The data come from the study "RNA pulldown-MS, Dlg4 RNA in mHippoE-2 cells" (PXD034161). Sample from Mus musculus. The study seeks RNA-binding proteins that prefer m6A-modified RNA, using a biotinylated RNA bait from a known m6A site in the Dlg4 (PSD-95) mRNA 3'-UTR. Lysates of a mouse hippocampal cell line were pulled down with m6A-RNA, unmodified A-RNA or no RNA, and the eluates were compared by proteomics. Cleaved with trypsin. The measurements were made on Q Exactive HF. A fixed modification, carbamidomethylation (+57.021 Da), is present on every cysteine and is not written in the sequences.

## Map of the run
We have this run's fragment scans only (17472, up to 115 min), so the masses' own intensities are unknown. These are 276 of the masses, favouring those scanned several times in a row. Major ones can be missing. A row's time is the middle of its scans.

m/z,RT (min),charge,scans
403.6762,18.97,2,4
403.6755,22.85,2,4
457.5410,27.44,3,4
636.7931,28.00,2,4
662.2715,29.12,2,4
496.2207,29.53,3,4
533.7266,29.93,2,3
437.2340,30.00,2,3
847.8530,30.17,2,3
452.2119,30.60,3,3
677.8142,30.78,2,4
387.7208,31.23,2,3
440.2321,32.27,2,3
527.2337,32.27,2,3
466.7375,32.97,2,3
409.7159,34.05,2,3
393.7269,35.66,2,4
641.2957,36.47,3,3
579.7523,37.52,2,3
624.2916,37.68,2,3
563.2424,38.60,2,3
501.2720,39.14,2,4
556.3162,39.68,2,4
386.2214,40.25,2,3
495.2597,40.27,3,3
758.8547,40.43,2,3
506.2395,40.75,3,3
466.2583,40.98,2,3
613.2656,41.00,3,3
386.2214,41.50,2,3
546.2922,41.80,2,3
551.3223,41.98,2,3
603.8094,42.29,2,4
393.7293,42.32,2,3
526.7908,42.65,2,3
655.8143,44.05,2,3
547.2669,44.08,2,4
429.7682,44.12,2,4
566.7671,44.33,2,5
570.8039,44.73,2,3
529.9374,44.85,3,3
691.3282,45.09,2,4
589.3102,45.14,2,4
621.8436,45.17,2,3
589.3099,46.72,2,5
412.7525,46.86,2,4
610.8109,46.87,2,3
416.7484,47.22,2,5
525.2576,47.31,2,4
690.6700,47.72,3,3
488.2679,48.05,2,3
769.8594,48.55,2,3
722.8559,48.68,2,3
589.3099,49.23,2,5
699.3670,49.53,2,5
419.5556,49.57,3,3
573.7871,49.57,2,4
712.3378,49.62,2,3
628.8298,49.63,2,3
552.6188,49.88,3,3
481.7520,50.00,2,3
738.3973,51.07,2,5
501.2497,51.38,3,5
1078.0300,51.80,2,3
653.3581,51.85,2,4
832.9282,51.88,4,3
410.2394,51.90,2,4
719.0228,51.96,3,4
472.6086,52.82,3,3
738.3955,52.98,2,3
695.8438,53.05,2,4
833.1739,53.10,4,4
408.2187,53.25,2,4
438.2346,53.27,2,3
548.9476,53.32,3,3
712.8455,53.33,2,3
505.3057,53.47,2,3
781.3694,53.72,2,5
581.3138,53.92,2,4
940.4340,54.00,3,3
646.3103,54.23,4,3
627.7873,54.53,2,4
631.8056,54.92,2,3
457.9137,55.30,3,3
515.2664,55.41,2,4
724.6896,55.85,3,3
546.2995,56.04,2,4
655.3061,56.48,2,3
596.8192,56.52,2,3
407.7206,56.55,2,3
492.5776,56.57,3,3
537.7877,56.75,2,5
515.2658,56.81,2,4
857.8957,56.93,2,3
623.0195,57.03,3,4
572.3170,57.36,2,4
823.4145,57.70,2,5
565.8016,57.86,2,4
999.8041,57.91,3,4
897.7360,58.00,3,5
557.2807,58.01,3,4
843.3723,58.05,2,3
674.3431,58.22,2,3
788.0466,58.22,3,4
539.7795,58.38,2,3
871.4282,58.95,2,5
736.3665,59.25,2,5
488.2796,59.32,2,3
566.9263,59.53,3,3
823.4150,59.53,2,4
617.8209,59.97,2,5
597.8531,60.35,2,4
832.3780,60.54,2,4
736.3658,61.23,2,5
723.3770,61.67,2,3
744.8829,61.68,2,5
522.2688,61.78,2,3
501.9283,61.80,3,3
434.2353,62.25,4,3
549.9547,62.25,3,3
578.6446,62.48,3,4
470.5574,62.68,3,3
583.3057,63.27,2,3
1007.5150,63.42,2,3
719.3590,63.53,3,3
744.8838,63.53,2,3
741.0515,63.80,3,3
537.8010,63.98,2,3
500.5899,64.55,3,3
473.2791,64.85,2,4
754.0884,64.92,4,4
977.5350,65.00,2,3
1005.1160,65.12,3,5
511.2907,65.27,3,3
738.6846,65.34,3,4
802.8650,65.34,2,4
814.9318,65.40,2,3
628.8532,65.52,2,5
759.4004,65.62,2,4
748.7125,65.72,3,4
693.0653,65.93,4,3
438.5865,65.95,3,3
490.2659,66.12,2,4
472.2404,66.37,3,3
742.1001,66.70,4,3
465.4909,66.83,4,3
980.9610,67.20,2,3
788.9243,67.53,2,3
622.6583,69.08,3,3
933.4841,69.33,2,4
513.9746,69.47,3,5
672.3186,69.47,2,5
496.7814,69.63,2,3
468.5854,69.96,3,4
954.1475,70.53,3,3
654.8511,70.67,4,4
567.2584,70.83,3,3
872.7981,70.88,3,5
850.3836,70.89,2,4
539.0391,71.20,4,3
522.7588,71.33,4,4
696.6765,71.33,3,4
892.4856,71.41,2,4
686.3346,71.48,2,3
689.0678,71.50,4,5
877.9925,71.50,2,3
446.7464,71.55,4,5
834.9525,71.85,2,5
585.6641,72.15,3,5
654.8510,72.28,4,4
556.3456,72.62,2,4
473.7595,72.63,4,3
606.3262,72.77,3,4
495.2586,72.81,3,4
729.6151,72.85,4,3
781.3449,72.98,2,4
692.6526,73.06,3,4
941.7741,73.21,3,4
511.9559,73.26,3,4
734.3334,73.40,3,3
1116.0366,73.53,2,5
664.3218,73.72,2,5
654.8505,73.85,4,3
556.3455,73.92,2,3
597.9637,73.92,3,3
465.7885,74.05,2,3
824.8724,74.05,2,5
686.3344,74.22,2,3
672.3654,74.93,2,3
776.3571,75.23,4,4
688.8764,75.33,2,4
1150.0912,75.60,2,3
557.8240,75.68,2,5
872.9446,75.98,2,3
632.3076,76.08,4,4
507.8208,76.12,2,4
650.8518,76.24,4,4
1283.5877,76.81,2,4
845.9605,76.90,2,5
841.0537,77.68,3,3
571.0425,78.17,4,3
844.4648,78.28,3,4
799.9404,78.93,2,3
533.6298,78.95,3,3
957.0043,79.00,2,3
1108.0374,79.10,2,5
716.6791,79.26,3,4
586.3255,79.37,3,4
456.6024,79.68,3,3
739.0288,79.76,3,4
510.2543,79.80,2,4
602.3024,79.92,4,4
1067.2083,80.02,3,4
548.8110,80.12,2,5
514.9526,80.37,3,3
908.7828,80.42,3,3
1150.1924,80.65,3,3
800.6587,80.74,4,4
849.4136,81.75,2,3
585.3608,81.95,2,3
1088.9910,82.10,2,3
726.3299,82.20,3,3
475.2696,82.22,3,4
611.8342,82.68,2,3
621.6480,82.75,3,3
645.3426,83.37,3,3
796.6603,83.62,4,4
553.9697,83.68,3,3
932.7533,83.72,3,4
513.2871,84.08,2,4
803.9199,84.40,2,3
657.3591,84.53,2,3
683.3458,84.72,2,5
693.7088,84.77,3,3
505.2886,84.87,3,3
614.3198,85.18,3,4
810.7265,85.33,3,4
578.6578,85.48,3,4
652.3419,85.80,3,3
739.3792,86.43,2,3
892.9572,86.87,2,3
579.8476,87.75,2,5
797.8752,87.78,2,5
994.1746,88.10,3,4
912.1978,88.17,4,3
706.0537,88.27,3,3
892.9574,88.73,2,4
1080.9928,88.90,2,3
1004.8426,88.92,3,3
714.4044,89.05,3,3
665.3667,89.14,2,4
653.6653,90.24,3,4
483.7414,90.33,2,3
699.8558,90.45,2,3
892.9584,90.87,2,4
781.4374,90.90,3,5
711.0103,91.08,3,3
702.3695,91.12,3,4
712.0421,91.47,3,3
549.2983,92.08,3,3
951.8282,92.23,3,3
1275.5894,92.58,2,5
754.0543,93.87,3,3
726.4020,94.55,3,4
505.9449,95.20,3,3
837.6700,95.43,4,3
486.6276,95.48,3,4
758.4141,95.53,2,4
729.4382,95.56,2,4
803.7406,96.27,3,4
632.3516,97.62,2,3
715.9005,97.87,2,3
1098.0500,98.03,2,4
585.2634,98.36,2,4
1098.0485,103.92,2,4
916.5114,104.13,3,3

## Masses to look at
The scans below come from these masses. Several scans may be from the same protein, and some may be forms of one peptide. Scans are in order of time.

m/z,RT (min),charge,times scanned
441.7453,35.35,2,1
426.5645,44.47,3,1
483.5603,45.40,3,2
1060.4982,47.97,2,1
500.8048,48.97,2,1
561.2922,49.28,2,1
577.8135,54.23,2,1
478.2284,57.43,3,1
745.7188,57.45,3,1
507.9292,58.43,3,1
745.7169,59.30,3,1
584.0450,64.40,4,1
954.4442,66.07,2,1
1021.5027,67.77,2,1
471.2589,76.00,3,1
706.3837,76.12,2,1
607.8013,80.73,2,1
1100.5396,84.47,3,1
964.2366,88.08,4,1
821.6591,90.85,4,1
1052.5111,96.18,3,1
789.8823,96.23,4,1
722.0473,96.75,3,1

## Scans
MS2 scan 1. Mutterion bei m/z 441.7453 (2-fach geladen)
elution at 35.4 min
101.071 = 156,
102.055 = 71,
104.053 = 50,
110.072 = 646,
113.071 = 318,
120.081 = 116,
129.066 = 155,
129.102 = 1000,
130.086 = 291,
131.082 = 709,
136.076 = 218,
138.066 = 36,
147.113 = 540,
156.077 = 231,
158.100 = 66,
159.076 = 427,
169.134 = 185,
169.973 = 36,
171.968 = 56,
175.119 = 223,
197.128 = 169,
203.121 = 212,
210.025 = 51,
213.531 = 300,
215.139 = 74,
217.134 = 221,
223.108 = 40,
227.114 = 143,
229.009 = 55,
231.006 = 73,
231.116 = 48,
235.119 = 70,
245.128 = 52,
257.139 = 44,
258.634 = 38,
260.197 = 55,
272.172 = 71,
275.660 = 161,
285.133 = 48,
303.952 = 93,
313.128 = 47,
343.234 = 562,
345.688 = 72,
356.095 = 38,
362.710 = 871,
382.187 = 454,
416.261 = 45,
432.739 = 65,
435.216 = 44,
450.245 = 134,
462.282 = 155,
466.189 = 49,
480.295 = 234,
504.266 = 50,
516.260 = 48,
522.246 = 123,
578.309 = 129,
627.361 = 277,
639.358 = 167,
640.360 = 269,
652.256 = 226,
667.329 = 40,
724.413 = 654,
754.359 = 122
Interpretation: GTPFHPVK 0.99
Ion assignments: 147.11 is y1+, 343.23 is y3+, 480.30 is y4+, 627.36 is y5+, 724.41 is y6+, 362.71 is y6++, 159.08 is b2+, 129.10 is y1-H2O+, 130.09 is y1-NH3+, 462.28 is y4-H2O+, 522.25 is b5-H2O+, 131.08 is a2+, 432.74 is parent-H2O++, 169.13 is PV-CO internal, 197.13 is PV internal, 217.13 is PF-CO internal, 235.12 is HP internal, 245.13 is PF internal, 257.14 is FH-CO internal, 285.13 is FH internal, 382.19 is PFH internal, 578.31 is PFHPV internal, 110.07 is H immonium, 120.08 is F immonium

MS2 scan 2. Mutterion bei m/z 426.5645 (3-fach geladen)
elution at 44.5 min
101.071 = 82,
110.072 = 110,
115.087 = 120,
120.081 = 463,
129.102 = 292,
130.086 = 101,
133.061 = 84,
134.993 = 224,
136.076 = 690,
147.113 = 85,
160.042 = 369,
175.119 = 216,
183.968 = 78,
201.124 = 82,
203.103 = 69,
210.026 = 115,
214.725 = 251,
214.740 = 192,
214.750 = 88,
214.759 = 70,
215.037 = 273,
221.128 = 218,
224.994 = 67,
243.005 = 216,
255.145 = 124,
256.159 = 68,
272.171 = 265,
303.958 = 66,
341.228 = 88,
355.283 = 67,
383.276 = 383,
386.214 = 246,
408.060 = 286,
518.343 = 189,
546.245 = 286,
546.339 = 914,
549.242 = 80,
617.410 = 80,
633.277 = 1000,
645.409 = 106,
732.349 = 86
Interpretation: RLLYVSCNPR 0.99
Ion assignments: 175.12 is y1+, 272.17 is y2+, 386.21 is y3+, 546.25 is y4+, 633.28 is y5+, 732.35 is y6+, 383.28 is b3+, 546.34 is b4+, 645.41 is b5+, 255.15 is y2-NH3+, 355.28 is a3+, 518.34 is a4+, 617.41 is a5+, 136.08 is Y immonium

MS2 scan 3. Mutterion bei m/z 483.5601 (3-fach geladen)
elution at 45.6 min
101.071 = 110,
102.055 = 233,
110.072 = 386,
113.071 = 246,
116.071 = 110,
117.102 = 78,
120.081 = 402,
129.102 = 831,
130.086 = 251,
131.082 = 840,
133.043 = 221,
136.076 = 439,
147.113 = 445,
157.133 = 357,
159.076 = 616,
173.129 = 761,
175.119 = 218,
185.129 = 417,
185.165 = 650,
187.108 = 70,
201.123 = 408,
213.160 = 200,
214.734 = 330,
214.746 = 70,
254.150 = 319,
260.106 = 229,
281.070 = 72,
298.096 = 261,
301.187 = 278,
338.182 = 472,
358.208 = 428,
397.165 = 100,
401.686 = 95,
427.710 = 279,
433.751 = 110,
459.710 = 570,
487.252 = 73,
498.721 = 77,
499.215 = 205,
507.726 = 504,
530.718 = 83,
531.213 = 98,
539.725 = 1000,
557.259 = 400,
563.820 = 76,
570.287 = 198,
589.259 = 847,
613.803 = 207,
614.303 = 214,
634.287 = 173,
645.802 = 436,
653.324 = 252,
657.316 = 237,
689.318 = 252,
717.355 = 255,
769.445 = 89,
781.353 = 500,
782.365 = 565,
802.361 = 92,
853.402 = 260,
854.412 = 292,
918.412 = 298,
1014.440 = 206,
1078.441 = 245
Interpretation: ASLVCHFM[+15.9949]EGPGK 0.99
Ion assignments: 147.11 is y1+, 301.19 is y3+, 358.21 is y4+, 487.25 is y5+, 634.29 is y6+, 781.35 is y7+, 918.41 is y8+, 459.71 is y8++, 1078.44 is y9+, 539.73 is y9++, 589.26 is y10++, 645.80 is y11++, 689.32 is y12++, 159.08 is b2+, 129.10 is y1-H2O+, 130.09 is y1-NH3+, 187.11 is y2-NH3+, 570.29 is y6-CH4SO+, 717.36 is y7-CH4SO+, 854.41 is y8-CH4SO+, 427.71 is y8-CH4SO++, 1014.44 is y9-CH4SO+, 507.73 is y9-CH4SO++, 530.72 is y9-H2O++, 531.21 is y9-NH3++, 557.26 is y10-CH4SO++, 613.80 is y11-CH4SO++, 657.32 is y12-CH4SO++, 254.15 is b3-H2O+, 131.08 is a2+, 173.13 is SL-CO internal, 185.17 is LV-CO internal, 201.12 is SL internal, 213.16 is LV internal, 260.11 is VC internal, 298.10 is CH internal, 397.17 is VCH internal, 102.06 is E immonium, 110.07 is H immonium, 120.08 is F immonium, 133.04 is C(cam) immonium, 614.30 is y11-CH4SO++ iso1

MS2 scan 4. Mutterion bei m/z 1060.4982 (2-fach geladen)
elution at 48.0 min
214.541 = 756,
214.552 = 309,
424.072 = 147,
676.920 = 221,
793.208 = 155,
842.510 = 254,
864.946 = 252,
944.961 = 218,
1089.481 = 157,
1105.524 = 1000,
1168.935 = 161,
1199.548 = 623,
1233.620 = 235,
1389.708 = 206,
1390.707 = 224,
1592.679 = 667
Interpretation: ACCPLEGVKPSPQQTEYR 0.90
Ion assignments: 1105.52 is y9+, 1233.62 is y10+, 1389.71 is y12+, 864.95 is y15++, 944.96 is y16++, 1199.55 is b11+, 1390.71 is y12+ iso1

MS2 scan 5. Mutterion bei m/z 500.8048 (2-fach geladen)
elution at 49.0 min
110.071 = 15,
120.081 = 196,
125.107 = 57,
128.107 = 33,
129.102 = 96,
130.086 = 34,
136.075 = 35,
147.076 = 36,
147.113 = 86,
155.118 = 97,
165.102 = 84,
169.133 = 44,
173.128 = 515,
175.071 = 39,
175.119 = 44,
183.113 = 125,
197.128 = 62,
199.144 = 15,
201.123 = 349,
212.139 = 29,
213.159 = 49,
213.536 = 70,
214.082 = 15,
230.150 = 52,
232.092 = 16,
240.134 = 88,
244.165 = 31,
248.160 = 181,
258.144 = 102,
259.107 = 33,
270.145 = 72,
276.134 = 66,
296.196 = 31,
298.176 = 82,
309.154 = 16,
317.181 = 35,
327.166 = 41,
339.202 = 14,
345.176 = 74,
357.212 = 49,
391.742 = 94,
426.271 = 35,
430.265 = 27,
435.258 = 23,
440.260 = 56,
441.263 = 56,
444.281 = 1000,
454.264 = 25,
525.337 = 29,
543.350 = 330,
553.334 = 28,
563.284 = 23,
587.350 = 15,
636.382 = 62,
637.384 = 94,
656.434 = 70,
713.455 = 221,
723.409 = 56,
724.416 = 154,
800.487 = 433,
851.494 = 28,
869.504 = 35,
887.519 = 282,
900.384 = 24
Interpretation: LSSGIVPVTK 0.99
Ion assignments: 147.11 is y1+, 248.16 is y2+, 444.28 is y4+, 543.35 is y5+, 656.43 is y6+, 713.46 is y7+, 800.49 is y8+, 887.52 is y9+, 201.12 is b2+, 345.18 is b4+, 129.10 is y1-H2O+, 130.09 is y1-NH3+, 230.15 is y2-H2O+, 426.27 is y4-H2O+, 525.34 is y5-H2O+, 391.74 is y8-H2O++, 869.50 is y9-H2O+, 435.26 is y9-H2O++, 183.11 is b2-H2O+, 270.15 is b3-H2O+, 327.17 is b4-H2O+, 173.13 is a2+, 317.18 is a4+, 147.08 is SS-CO internal, 169.13 is VP-CO internal, 175.07 is SS internal, 197.13 is VP internal, 213.16 is IV internal, 214.08 is SSG-H2O internal, 232.09 is SSG internal, 240.13 is SGI-H2O internal, 258.14 is SGI internal, 296.20 is VPV internal, 298.18 is PVT internal, 357.21 is SGIV internal

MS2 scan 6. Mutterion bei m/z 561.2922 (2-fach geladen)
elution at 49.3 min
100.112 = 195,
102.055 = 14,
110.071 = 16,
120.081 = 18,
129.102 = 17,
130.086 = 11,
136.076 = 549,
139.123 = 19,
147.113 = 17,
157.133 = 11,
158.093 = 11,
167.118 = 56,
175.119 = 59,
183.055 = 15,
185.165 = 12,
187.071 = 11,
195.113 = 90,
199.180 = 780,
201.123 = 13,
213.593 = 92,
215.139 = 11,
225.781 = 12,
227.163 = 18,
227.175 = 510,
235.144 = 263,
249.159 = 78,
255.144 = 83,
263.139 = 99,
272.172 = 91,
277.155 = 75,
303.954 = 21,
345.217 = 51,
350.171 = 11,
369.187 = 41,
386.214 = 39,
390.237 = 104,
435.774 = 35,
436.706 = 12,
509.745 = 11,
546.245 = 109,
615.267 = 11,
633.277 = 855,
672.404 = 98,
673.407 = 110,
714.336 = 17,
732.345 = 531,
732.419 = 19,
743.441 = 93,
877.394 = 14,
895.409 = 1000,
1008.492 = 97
Relative to scan 2, the neutral mass is about 156.10 Da lighter. Shared peaks include that scan's y1+, y2+, y3+, y4+, y5+ and y6+. Shifted by that mass: that scan's b3+ to 227.18 (b2+ here), b4+ to 390.24 (b3+ here).
Interpretation: LLYVSCNPR 0.99
Ion assignments: 175.12 is y1+, 272.17 is y2+, 386.21 is y3+, 546.25 is y4+, 633.28 is y5+, 732.35 is y6+, 895.41 is y7+, 1008.49 is y8+, 227.18 is b2+, 390.24 is b3+, 158.09 is y1-NH3+, 255.14 is y2-NH3+, 369.19 is y3-NH3+, 615.27 is y5-H2O+, 714.34 is y6-H2O+, 877.39 is y7-H2O+, 199.18 is a2+, 235.14 is YV-CO internal, 249.16 is LY-CO internal, 263.14 is YV internal, 277.16 is LY internal, 350.17 is YVS internal, 136.08 is Y immonium

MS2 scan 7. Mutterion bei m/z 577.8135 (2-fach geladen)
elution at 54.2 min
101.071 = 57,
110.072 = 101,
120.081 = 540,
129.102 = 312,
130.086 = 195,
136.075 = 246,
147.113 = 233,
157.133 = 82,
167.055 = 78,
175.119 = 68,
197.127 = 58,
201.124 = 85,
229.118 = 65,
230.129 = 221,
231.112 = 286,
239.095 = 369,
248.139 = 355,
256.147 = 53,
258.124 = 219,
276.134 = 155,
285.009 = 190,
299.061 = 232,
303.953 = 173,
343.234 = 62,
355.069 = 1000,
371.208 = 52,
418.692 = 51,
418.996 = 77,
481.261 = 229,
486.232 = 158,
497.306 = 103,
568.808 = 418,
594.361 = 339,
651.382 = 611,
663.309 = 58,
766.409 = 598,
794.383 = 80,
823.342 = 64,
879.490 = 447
Interpretation: QFIDGPPGPVK 0.99
Ion assignments: 147.11 is y1+, 343.23 is y3+, 497.31 is y5+, 594.36 is y6+, 651.38 is y7+, 766.41 is y8+, 879.49 is y9+, 276.13 is b2+, 129.10 is y1-H2O+, 130.09 is y1-NH3+, 258.12 is b2-H2O+, 371.21 is b3-H2O+, 486.23 is b4-H2O+, 794.38 is b8-H2O+, 101.07 is a1+, 248.14 is a2+, 568.81 is parent-H2O++, 197.13 is PV internal, 201.12 is ID-CO internal, 229.12 is ID internal, 120.08 is F immonium

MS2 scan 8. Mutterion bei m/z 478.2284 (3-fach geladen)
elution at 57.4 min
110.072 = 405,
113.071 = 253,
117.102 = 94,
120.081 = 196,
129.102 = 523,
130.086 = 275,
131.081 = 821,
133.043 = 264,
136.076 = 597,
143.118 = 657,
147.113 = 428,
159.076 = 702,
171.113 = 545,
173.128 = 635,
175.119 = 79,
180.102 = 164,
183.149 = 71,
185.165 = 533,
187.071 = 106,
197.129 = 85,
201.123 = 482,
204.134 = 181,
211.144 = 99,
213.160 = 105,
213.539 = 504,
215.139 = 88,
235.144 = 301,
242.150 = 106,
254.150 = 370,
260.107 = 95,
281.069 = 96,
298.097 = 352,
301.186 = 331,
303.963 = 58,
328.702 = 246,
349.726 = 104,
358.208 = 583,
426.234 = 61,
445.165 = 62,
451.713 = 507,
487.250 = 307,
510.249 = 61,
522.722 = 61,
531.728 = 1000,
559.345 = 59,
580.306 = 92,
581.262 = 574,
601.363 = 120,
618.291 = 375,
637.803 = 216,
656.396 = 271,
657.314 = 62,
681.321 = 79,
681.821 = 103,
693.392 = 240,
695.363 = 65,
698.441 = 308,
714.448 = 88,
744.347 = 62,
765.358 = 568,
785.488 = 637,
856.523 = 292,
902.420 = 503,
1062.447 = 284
Against scan 3, the neutral mass is about 16.00 Da lighter. Recurring here: scan 3's b2+, y1+, y3+, y4+ and y5+. Shifted by that mass, divided by the ion's charge: that scan's y6+ to 618.29, y7+ to 765.36, y8+ to 902.42, y8++ to 451.71, y9+ to 1062.45.
Interpretation: ASLVCHFMEGPGK 0.99
Ion assignments: 147.11 is y1+, 204.13 is y2+, 301.19 is y3+, 358.21 is y4+, 487.25 is y5+, 618.29 is y6+, 765.36 is y7+, 902.42 is y8+, 451.71 is y8++, 1062.45 is y9+, 531.73 is y9++, 581.26 is y10++, 637.80 is y11++, 681.32 is y12++, 159.08 is b2+, 129.10 is y1-H2O+, 130.09 is y1-NH3+, 522.72 is y9-H2O++, 254.15 is b3-H2O+, 131.08 is a2+, 173.13 is SL-CO internal, 185.17 is LV-CO internal, 187.07 is EG internal, 201.12 is SL internal, 213.16 is LV internal, 260.11 is VC internal, 298.10 is CH internal, 445.17 is CHF internal, 510.25 is LVCH internal, 110.07 is H immonium, 120.08 is F immonium, 133.04 is C(cam) immonium, 681.82 is y12++ iso1
Looks chimeric with: VAALQNLVK, 2+, precursor 478.30. Ions: 171.11 is b2+, 242.15 is b3+, 601.36 is y5+, 714.45 is y6+, 785.49 is y7+, 856.52 is y8+

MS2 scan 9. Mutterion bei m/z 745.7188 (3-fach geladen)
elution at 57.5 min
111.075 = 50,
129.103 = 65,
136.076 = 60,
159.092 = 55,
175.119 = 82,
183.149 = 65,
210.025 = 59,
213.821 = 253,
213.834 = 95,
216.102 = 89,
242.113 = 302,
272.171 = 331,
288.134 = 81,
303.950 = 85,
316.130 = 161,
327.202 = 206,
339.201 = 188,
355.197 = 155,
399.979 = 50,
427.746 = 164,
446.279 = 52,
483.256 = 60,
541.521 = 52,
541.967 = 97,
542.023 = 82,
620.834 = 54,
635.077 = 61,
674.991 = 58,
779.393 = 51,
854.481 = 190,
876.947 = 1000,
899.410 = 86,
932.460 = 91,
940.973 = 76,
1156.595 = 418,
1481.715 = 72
Interpretation: SGPLQPVNSDSALN[+0.9840]SRPLEPR 0.90
Ion assignments: 175.12 is y1+, 272.17 is y2+, 854.48 is y7+, 427.75 is y7++, 620.83 is y11++, 876.95 is y16++, 940.97 is y17++, 242.11 is b3+, 355.20 is b4+, 483.26 is b5+, 932.46 is y17-NH3++, 327.20 is a4+, 339.20 is PLQ internal

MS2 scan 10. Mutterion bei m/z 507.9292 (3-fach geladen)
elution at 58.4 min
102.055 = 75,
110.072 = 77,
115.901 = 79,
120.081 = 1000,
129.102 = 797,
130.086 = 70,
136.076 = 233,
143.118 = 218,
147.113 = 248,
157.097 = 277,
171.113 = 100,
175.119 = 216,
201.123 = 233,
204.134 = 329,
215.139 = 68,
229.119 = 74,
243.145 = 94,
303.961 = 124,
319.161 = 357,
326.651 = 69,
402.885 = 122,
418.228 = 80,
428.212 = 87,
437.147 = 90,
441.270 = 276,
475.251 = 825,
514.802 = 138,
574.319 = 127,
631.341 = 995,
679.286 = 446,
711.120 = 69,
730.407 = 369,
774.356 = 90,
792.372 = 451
Interpretation: NKCEFLVGVGVDGK 0.99
Ion assignments: 147.11 is y1+, 204.13 is y2+, 319.16 is y3+, 418.23 is y4+, 475.25 is y5+, 574.32 is y6+, 631.34 is y7+, 730.41 is y8+, 243.15 is b2+, 679.29 is b5+, 792.37 is b6+, 129.10 is y1-H2O+, 130.09 is y1-NH3+, 774.36 is b6-H2O+, 157.10 is VG internal, 437.15 is CEF internal, 102.06 is E immonium, 120.08 is F immonium

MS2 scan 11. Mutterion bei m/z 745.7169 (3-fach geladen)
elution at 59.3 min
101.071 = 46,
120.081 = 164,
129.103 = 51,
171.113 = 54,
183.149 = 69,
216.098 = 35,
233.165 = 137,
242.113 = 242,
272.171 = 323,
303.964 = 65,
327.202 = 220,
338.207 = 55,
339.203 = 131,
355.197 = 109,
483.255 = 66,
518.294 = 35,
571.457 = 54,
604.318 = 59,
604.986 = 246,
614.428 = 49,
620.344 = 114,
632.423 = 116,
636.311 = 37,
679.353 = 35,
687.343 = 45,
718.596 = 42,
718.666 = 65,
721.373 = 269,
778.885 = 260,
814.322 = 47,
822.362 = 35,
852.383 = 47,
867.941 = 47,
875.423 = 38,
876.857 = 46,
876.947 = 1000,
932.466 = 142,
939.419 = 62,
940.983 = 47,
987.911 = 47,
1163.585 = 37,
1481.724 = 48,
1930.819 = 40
The same precursor as scan 9, but 2 min later. A modification may sit on another residue here, which would move the fragments between the two sites. The peaks in common include scan 9's b3+, b4+, b5+, y2+, y16++ and y17++.
Interpretation: SGPLQPVN[+0.9840]SDSALNSRPLEPR 0.90
Ion assignments: 272.17 is y2+, 620.34 is y11++, 721.37 is y13++, 778.89 is y14++, 876.95 is y16++, 940.98 is y17++, 242.11 is b3+, 355.20 is b4+, 483.26 is b5+, 867.94 is y16-H2O++, 932.47 is y17-NH3++, 327.20 is a4+, 339.20 is PLQ internal, 101.07 is Q immonium

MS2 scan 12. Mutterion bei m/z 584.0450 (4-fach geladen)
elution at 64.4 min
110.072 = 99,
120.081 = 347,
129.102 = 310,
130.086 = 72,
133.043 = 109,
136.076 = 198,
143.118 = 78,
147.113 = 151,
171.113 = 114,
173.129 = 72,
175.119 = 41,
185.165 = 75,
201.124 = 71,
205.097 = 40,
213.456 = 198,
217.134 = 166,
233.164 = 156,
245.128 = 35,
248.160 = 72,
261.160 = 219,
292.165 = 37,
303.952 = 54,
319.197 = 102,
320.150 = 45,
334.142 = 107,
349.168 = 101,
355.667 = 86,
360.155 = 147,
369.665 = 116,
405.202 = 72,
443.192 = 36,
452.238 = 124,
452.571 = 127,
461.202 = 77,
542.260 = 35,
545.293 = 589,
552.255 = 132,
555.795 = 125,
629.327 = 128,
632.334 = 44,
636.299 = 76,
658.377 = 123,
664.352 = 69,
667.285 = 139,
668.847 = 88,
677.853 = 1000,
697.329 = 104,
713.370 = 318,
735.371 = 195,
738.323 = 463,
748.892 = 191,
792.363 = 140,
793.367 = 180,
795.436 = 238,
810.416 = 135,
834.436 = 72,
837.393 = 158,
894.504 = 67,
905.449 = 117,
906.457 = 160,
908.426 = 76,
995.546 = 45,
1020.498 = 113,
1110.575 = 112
Interpretation: YKGGTCAVAAPFDTVHIPEATK 0.99
Ion assignments: 147.11 is y1+, 248.16 is y2+, 319.20 is y3+, 545.29 is y5+, 658.38 is y6+, 795.44 is y7+, 894.50 is y8+, 995.55 is y9+, 1110.58 is y10+, 555.80 is y10++, 629.33 is y11++, 677.85 is y12++, 452.24 is y12+++, 713.37 is y13++, 748.89 is y14++, 292.17 is b2+, 667.29 is b6+, 738.32 is b7+, 369.67 is b7++, 837.39 is b8+, 908.43 is b9+, 129.10 is y1-H2O+, 130.09 is y1-NH3+, 668.85 is y12-H2O++, 905.45 is y17-NH3++, 245.13 is b5-H2O++, 143.12 is AV-CO internal, 171.11 is AV internal, 173.13 is TV-CO internal, 201.12 is TV internal, 360.16 is PFD internal, 461.20 is PFDT internal, 697.33 is PFDTVH internal, 110.07 is H immonium, 120.08 is F immonium, 133.04 is C(cam) immonium, 136.08 is Y immonium, 452.57 is y12+++ iso1

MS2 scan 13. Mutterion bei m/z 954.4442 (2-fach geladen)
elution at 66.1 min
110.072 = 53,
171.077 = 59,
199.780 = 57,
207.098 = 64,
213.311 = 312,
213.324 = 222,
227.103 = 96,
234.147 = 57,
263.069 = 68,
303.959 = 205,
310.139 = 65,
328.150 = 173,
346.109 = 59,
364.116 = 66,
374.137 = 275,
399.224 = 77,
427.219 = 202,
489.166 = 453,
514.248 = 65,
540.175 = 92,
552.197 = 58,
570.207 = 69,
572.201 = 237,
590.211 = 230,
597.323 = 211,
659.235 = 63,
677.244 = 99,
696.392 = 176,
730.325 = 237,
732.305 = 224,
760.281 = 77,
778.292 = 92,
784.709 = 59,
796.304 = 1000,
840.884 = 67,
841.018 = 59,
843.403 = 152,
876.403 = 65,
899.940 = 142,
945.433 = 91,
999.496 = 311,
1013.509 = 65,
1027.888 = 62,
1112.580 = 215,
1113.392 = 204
Interpretation: LGVPTEVSTDIPEM[+15.9949]DTST 0.90
Ion assignments: 207.10 is y2+, 570.21 is y5+, 796.30 is y7+, 597.32 is b6+, 696.39 is b7+, 999.50 is b10+, 1112.58 is b11+, 552.20 is y5-H2O+, 732.31 is y7-CH4SO+, 778.29 is y7-H2O+, 945.43 is parent-H2O++, 310.14 is PTE-H2O internal, 328.15 is PTE internal, 346.11 is M[+15.9949]DT-H2O internal, 364.12 is M[+15.9949]DT internal, 374.14 is PEM[+15.9949] internal, 427.22 is VPTE internal, 489.17 is PEM[+15.9949]D internal, 514.25 is PTEVS internal, 590.21 is PEM[+15.9949]DT internal, 677.24 is PEM[+15.9949]DTS internal

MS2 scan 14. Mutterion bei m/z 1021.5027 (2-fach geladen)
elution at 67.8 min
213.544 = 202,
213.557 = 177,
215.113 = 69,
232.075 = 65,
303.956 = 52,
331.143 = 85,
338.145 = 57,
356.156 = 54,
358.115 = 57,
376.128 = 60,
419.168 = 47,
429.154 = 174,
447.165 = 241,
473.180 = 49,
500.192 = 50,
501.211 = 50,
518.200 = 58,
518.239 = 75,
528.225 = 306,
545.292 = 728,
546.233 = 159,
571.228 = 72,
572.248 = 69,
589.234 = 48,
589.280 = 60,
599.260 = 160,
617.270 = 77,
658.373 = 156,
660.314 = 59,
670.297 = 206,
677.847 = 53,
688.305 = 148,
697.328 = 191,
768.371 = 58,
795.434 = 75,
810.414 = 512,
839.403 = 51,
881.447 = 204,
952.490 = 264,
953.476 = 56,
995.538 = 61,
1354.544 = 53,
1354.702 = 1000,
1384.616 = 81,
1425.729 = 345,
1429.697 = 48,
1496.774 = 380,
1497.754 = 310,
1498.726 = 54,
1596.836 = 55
Against scan 12, this peptide measures about 291.16 Da lighter. Shared peaks include scan 12's y5+, y6+, y7+, y9+ and y12++. Shifted by that mass: scan 12's b6+ to 376.13 (b4+ here), b7+ to 447.17 (b5+ here), b8+ to 546.23 (b6+ here), b9+ to 617.27 (b7+ here).
Interpretation: GGTCAVAAPFDTVHIPEATK 0.90
Ion assignments: 545.29 is y5+, 658.37 is y6+, 795.43 is y7+, 995.54 is y9+, 1354.70 is y12+, 677.85 is y12++, 1425.73 is y13+, 1496.77 is y14+, 376.13 is b4+, 447.17 is b5+, 546.23 is b6+, 617.27 is b7+, 688.31 is b8+, 1384.62 is b14+, 358.12 is b4-H2O+, 429.15 is b5-H2O+, 528.23 is b6-H2O+, 599.26 is b7-H2O+, 670.30 is b8-H2O+, 419.17 is a5+, 518.24 is a6+, 660.31 is a8+, 232.08 is CA internal, 331.14 is CAV internal, 697.33 is PFDTVH internal

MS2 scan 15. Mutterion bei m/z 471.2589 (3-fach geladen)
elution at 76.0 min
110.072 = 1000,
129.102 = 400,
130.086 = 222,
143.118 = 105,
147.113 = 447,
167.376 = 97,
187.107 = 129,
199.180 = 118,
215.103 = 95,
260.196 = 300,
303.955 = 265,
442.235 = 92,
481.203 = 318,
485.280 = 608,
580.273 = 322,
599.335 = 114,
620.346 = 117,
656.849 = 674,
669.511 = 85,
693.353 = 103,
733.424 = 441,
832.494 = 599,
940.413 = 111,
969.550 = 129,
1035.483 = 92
Interpretation: VDDIHVICSLLK 0.99
Ion assignments: 147.11 is y1+, 260.20 is y2+, 620.35 is y5+, 733.42 is y6+, 832.49 is y7+, 969.55 is y8+, 485.28 is y8++, 599.34 is y10++, 656.85 is y11++, 215.10 is b2+, 580.27 is b5+, 129.10 is y1-H2O+, 130.09 is y1-NH3+, 187.11 is a2+, 481.20 is DDIH internal, 110.07 is H immonium

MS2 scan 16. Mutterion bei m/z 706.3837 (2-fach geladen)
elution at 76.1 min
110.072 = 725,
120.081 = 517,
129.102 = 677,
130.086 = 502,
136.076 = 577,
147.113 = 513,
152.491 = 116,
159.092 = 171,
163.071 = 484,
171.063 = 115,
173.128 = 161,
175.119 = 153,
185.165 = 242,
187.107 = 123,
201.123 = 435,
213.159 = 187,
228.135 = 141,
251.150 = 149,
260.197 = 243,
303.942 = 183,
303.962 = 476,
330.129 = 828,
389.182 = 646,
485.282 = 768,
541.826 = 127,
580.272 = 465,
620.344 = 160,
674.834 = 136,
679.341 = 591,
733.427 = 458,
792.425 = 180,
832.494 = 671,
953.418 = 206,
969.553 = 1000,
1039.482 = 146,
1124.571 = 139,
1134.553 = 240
Same neutral mass as scan 15, at another charge and at about the same time. Shared peaks include that scan's b5+, y1+, y2+, y5+, y6+, y7+, y8+ and y8++.
Interpretation: VDDIHVICSLLK 0.99
Ion assignments: 147.11 is y1+, 260.20 is y2+, 620.34 is y5+, 733.43 is y6+, 832.49 is y7+, 969.55 is y8+, 485.28 is y8++, 541.83 is y9++, 330.13 is b3+, 580.27 is b5+, 679.34 is b6+, 792.43 is b7+, 1039.48 is b9+, 129.10 is y1-H2O+, 130.09 is y1-NH3+, 1134.55 is b10-H2O+, 187.11 is a2+, 173.13 is SL-CO internal, 185.17 is VI-CO internal, 201.12 is SL internal, 213.16 is VI internal, 251.15 is IH internal, 110.07 is H immonium

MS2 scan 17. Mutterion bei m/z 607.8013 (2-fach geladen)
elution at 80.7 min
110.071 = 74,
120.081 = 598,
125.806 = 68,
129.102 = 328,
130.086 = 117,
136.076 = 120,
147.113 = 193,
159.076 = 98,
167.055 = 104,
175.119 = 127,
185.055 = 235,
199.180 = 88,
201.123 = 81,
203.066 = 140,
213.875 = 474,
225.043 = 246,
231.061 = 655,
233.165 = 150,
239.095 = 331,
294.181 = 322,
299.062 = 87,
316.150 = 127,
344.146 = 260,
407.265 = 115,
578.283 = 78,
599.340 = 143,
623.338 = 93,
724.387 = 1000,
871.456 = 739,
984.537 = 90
Interpretation: DDLFTSEIFK 0.99
Ion assignments: 147.11 is y1+, 294.18 is y2+, 407.27 is y3+, 623.34 is y5+, 724.39 is y6+, 871.46 is y7+, 984.54 is y8+, 231.06 is b2+, 344.15 is b3+, 129.10 is y1-H2O+, 130.09 is y1-NH3+, 203.07 is a2+, 316.15 is a3+, 120.08 is F immonium

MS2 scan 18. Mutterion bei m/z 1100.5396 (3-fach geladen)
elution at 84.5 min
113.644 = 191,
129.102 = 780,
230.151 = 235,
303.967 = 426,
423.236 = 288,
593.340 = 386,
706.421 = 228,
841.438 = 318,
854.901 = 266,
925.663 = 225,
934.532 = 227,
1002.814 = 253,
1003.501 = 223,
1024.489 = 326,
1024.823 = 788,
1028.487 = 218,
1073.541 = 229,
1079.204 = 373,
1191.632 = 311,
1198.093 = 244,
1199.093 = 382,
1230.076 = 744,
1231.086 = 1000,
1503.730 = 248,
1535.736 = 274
Interpretation: KTPSQEGLPLEHM[+15.9949]AGDQCIQEDLLGLTFR 0.90
Ion assignments: 423.24 is y3+, 593.34 is y5+, 706.42 is y6+, 934.53 is y8+, 1191.63 is y10+, 1230.08 is y21++, 230.15 is b2+, 841.44 is b8+, 1535.74 is b14+, 1079.20 is parent-CH4SO+++

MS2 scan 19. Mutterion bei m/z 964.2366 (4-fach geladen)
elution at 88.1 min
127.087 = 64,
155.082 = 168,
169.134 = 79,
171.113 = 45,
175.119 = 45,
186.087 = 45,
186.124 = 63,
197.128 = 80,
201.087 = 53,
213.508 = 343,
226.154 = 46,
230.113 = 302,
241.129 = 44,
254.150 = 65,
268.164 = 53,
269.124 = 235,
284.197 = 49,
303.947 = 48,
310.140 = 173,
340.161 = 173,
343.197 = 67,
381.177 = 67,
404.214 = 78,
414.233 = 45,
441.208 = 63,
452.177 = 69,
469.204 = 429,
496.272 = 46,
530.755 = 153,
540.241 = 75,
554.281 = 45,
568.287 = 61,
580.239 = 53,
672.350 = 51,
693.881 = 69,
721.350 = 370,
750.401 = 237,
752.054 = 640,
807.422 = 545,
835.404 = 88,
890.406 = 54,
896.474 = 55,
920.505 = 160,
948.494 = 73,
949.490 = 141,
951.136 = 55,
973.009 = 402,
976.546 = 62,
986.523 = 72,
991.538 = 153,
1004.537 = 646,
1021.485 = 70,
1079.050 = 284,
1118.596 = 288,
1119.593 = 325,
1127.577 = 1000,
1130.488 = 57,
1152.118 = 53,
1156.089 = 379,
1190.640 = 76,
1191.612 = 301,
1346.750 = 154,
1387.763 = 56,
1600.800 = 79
Interpretation: LGLPPGEGSPVPGNAEAGPPDPDESAVLLEAIGPVHQNR 0.90
Ion assignments: 175.12 is y1+, 554.28 is y4+, 750.40 is y6+, 807.42 is y7+, 404.21 is y7++, 920.51 is y8+, 991.54 is y9+, 496.27 is y9++, 1346.75 is y12+, 973.01 is y18++, 1079.05 is y20++, 1127.58 is y21++, 752.05 is y21+++, 1156.09 is y22++, 1191.61 is y23++, 171.11 is b2+, 284.20 is b3+, 1004.54 is b11+, 1600.80 is b18+, 986.52 is b11-H2O+, 976.55 is a11+, 127.09 is PG-CO internal, 155.08 is PG internal, 169.13 is PV-CO internal, 186.09 is NA internal, 197.13 is PV internal, 201.09 is AE internal, 254.15 is VPG internal, 268.16 is GLP internal, 269.12 is PGN internal, 310.14 is PPD internal, 340.16 is PGNA internal, 381.18 is PPGE internal, 469.20 is PGNAE internal, 540.24 is PGNAEA internal
Looks chimeric with: TQLASWSDPTEETGPVAGILDTETLEK, 3+, precursor 963.47. Ions: 230.11 is b2+, 343.20 is b3+, 414.23 is b4+, 835.40 is y7+, 948.49 is y8+, 1118.60 is y10+

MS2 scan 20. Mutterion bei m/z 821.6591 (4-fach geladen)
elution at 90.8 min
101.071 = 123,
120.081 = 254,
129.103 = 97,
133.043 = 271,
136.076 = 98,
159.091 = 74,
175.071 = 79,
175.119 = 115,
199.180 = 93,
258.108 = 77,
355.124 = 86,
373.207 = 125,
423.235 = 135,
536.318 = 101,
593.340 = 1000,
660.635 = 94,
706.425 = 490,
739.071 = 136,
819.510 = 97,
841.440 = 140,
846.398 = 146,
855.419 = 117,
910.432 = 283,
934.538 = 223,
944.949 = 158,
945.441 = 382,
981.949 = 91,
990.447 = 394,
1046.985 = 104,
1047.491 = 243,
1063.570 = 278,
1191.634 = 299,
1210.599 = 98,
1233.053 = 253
Compared with scan 18, the neutral mass is about 15.99 Da lighter. Recurring here: scan 18's b8+, y3+, y5+, y6+, y8+ and y10+.
Interpretation: KTPSQEGLPLEHMAGDQCIQEDLLGLTFR 0.90
Ion assignments: 175.12 is y1+, 423.24 is y3+, 536.32 is y4+, 593.34 is y5+, 706.43 is y6+, 819.51 is y7+, 934.54 is y8+, 1063.57 is y9+, 1191.63 is y10+, 841.44 is b8+, 846.40 is b16++, 910.43 is b17++, 990.45 is b18++, 660.64 is b18+++, 1046.99 is b19++, 1233.05 is b22++, 258.11 is QE internal, 101.07 is Q immonium, 120.08 is F immonium, 133.04 is C(cam) immonium, 1047.49 is b19++ iso1

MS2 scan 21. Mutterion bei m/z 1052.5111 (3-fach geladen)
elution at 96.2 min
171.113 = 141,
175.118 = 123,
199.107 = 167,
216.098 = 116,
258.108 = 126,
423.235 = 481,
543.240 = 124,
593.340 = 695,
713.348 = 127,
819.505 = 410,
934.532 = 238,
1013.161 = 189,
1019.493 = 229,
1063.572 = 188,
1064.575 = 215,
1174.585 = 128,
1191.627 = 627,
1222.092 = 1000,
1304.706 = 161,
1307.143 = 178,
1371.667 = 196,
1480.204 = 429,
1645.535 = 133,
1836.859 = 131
Relative to scan 20, this peptide measures about 128.10 Da lighter. Shared peaks include scan 20's y1+, y3+, y5+, y7+, y8+, y9+ and y10+. Moved by the same mass: that scan's b8+ to 713.35 (b7+ here).
Interpretation: TPSQEGLPLEHMAGDQCIQEDLLGLTFR 0.90
Ion assignments: 175.12 is y1+, 423.24 is y3+, 593.34 is y5+, 819.51 is y7+, 934.53 is y8+, 1063.57 is y9+, 1191.63 is y10+, 1304.71 is y11+, 1222.09 is y21++, 1307.14 is y23++, 1371.67 is y24++, 199.11 is b2+, 543.24 is b5+, 713.35 is b7+, 171.11 is a2+, 216.10 is SQ internal, 258.11 is QE internal, 1064.58 is y9+ iso1

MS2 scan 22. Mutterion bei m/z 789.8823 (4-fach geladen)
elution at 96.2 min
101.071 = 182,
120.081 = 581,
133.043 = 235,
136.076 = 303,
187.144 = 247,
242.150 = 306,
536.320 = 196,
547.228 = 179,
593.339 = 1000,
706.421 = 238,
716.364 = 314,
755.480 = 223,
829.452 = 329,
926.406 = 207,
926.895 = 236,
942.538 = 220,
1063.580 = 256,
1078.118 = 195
Interpretation: TPSQEGLPLEHMAGDQCIQEDLLGLTFR via the M+1 peak 0.50
Ion assignments: 536.32 is y4+, 593.34 is y5+, 706.42 is y6+, 1063.58 is y9+, 926.41 is b17++, 242.15 is IQ internal, 101.07 is Q immonium, 120.08 is F immonium, 133.04 is C(cam) immonium

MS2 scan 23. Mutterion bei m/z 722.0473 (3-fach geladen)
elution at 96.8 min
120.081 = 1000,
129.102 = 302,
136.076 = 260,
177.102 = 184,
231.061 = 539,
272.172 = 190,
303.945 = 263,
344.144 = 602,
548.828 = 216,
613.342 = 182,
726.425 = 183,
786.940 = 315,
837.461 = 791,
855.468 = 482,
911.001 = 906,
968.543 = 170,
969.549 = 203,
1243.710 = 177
Against scan 17, this peptide measures about 949.53 Da heavier. The peaks in common include that scan's b2+ and b3+. Moved by the same mass: that scan's y2+ to 1243.71 (y10+ here).
Interpretation: DDLFTSEIFKLELQNVPR 0.99
Ion assignments: 272.17 is y2+, 613.34 is y5+, 726.43 is y6+, 855.47 is y7+, 968.54 is y8+, 548.83 is y9++, 1243.71 is y10+, 786.94 is y13++, 837.46 is y14++, 911.00 is y15++, 231.06 is b2+, 344.14 is b3+, 120.08 is F immonium, 969.55 is y8+ iso1

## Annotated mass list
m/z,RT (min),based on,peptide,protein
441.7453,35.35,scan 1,GTPFHPVK,Trmt2a
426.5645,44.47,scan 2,RLLYVSCNPR,Trmt2a
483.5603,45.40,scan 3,ASLVCHFM[+15.9949]EGPGK,Trmt2a
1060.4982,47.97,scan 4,ACCPLEGVKPSPQQTEYR,Trmt2a
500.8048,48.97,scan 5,LSSGIVPVTK,Ppp1r18
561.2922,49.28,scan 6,LLYVSCNPR,Trmt2a
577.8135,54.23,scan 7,QFIDGPPGPVK,Racgap1
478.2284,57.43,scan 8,ASLVCHFMEGPGK,Trmt2a
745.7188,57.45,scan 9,SGPLQPVNSDSALN[+0.9840]SRPLEPR,Racgap1
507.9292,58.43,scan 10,NKCEFLVGVGVDGK,Trmt2a
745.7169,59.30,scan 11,SGPLQPVN[+0.9840]SDSALNSRPLEPR,Racgap1
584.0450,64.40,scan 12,YKGGTCAVAAPFDTVHIPEATK,Trmt2a
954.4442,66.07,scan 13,LGVPTEVSTDIPEM[+15.9949]DTST,Znf593
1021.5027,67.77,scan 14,GGTCAVAAPFDTVHIPEATK,Trmt2a
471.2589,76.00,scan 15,VDDIHVICSLLK,Racgap1
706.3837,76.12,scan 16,VDDIHVICSLLK,Racgap1
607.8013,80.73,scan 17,DDLFTSEIFK,Trmt2a
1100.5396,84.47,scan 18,KTPSQEGLPLEHM[+15.9949]AGDQCIQEDLLGLTFR,Trmt2a
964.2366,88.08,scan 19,LGLPPGEGSPVPGNAEAGPPDPDESAVLLEAIGPVHQNR,Ppp1r18
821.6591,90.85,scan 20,KTPSQEGLPLEHMAGDQCIQEDLLGLTFR,Trmt2a
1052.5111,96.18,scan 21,TPSQEGLPLEHMAGDQCIQEDLLGLTFR,Trmt2a
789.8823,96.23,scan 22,TPSQEGLPLEHMAGDQCIQEDLLGLTFR via the M+1 peak (uncertain),"Trmt2a, if the peptide is right"
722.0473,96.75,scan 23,DDLFTSEIFKLELQNVPR,Trmt2a

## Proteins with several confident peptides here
- Scans 1, 2, 3, 4, 6, 8, 10, 12, 14, 17, 18, 20, 21 and 23: 12 peptides of tRNA (uracil-5-)-methyltransferase homolog A (Trmt2a, Q8BNV1). These scans cover residues 55-72, 213-244, 255-276, 337-349, 365-393, 522-531 and 550-557 of its 613 residues. Scan 22 may belong here too.
- Scans 5 and 19: 2 peptides of Phostensin (Ppp1r18, Q8BQ30). These scans cover residues 51-89 and 283-292 of its 594 residues.
- Scans 7, 9, 11, 15 and 16: 3 peptides of Rac GTPase-activating protein 1 (Racgap1, Q9WVM1). These scans cover residues 190-200, 250-270 and 413-424 of its 628 residues.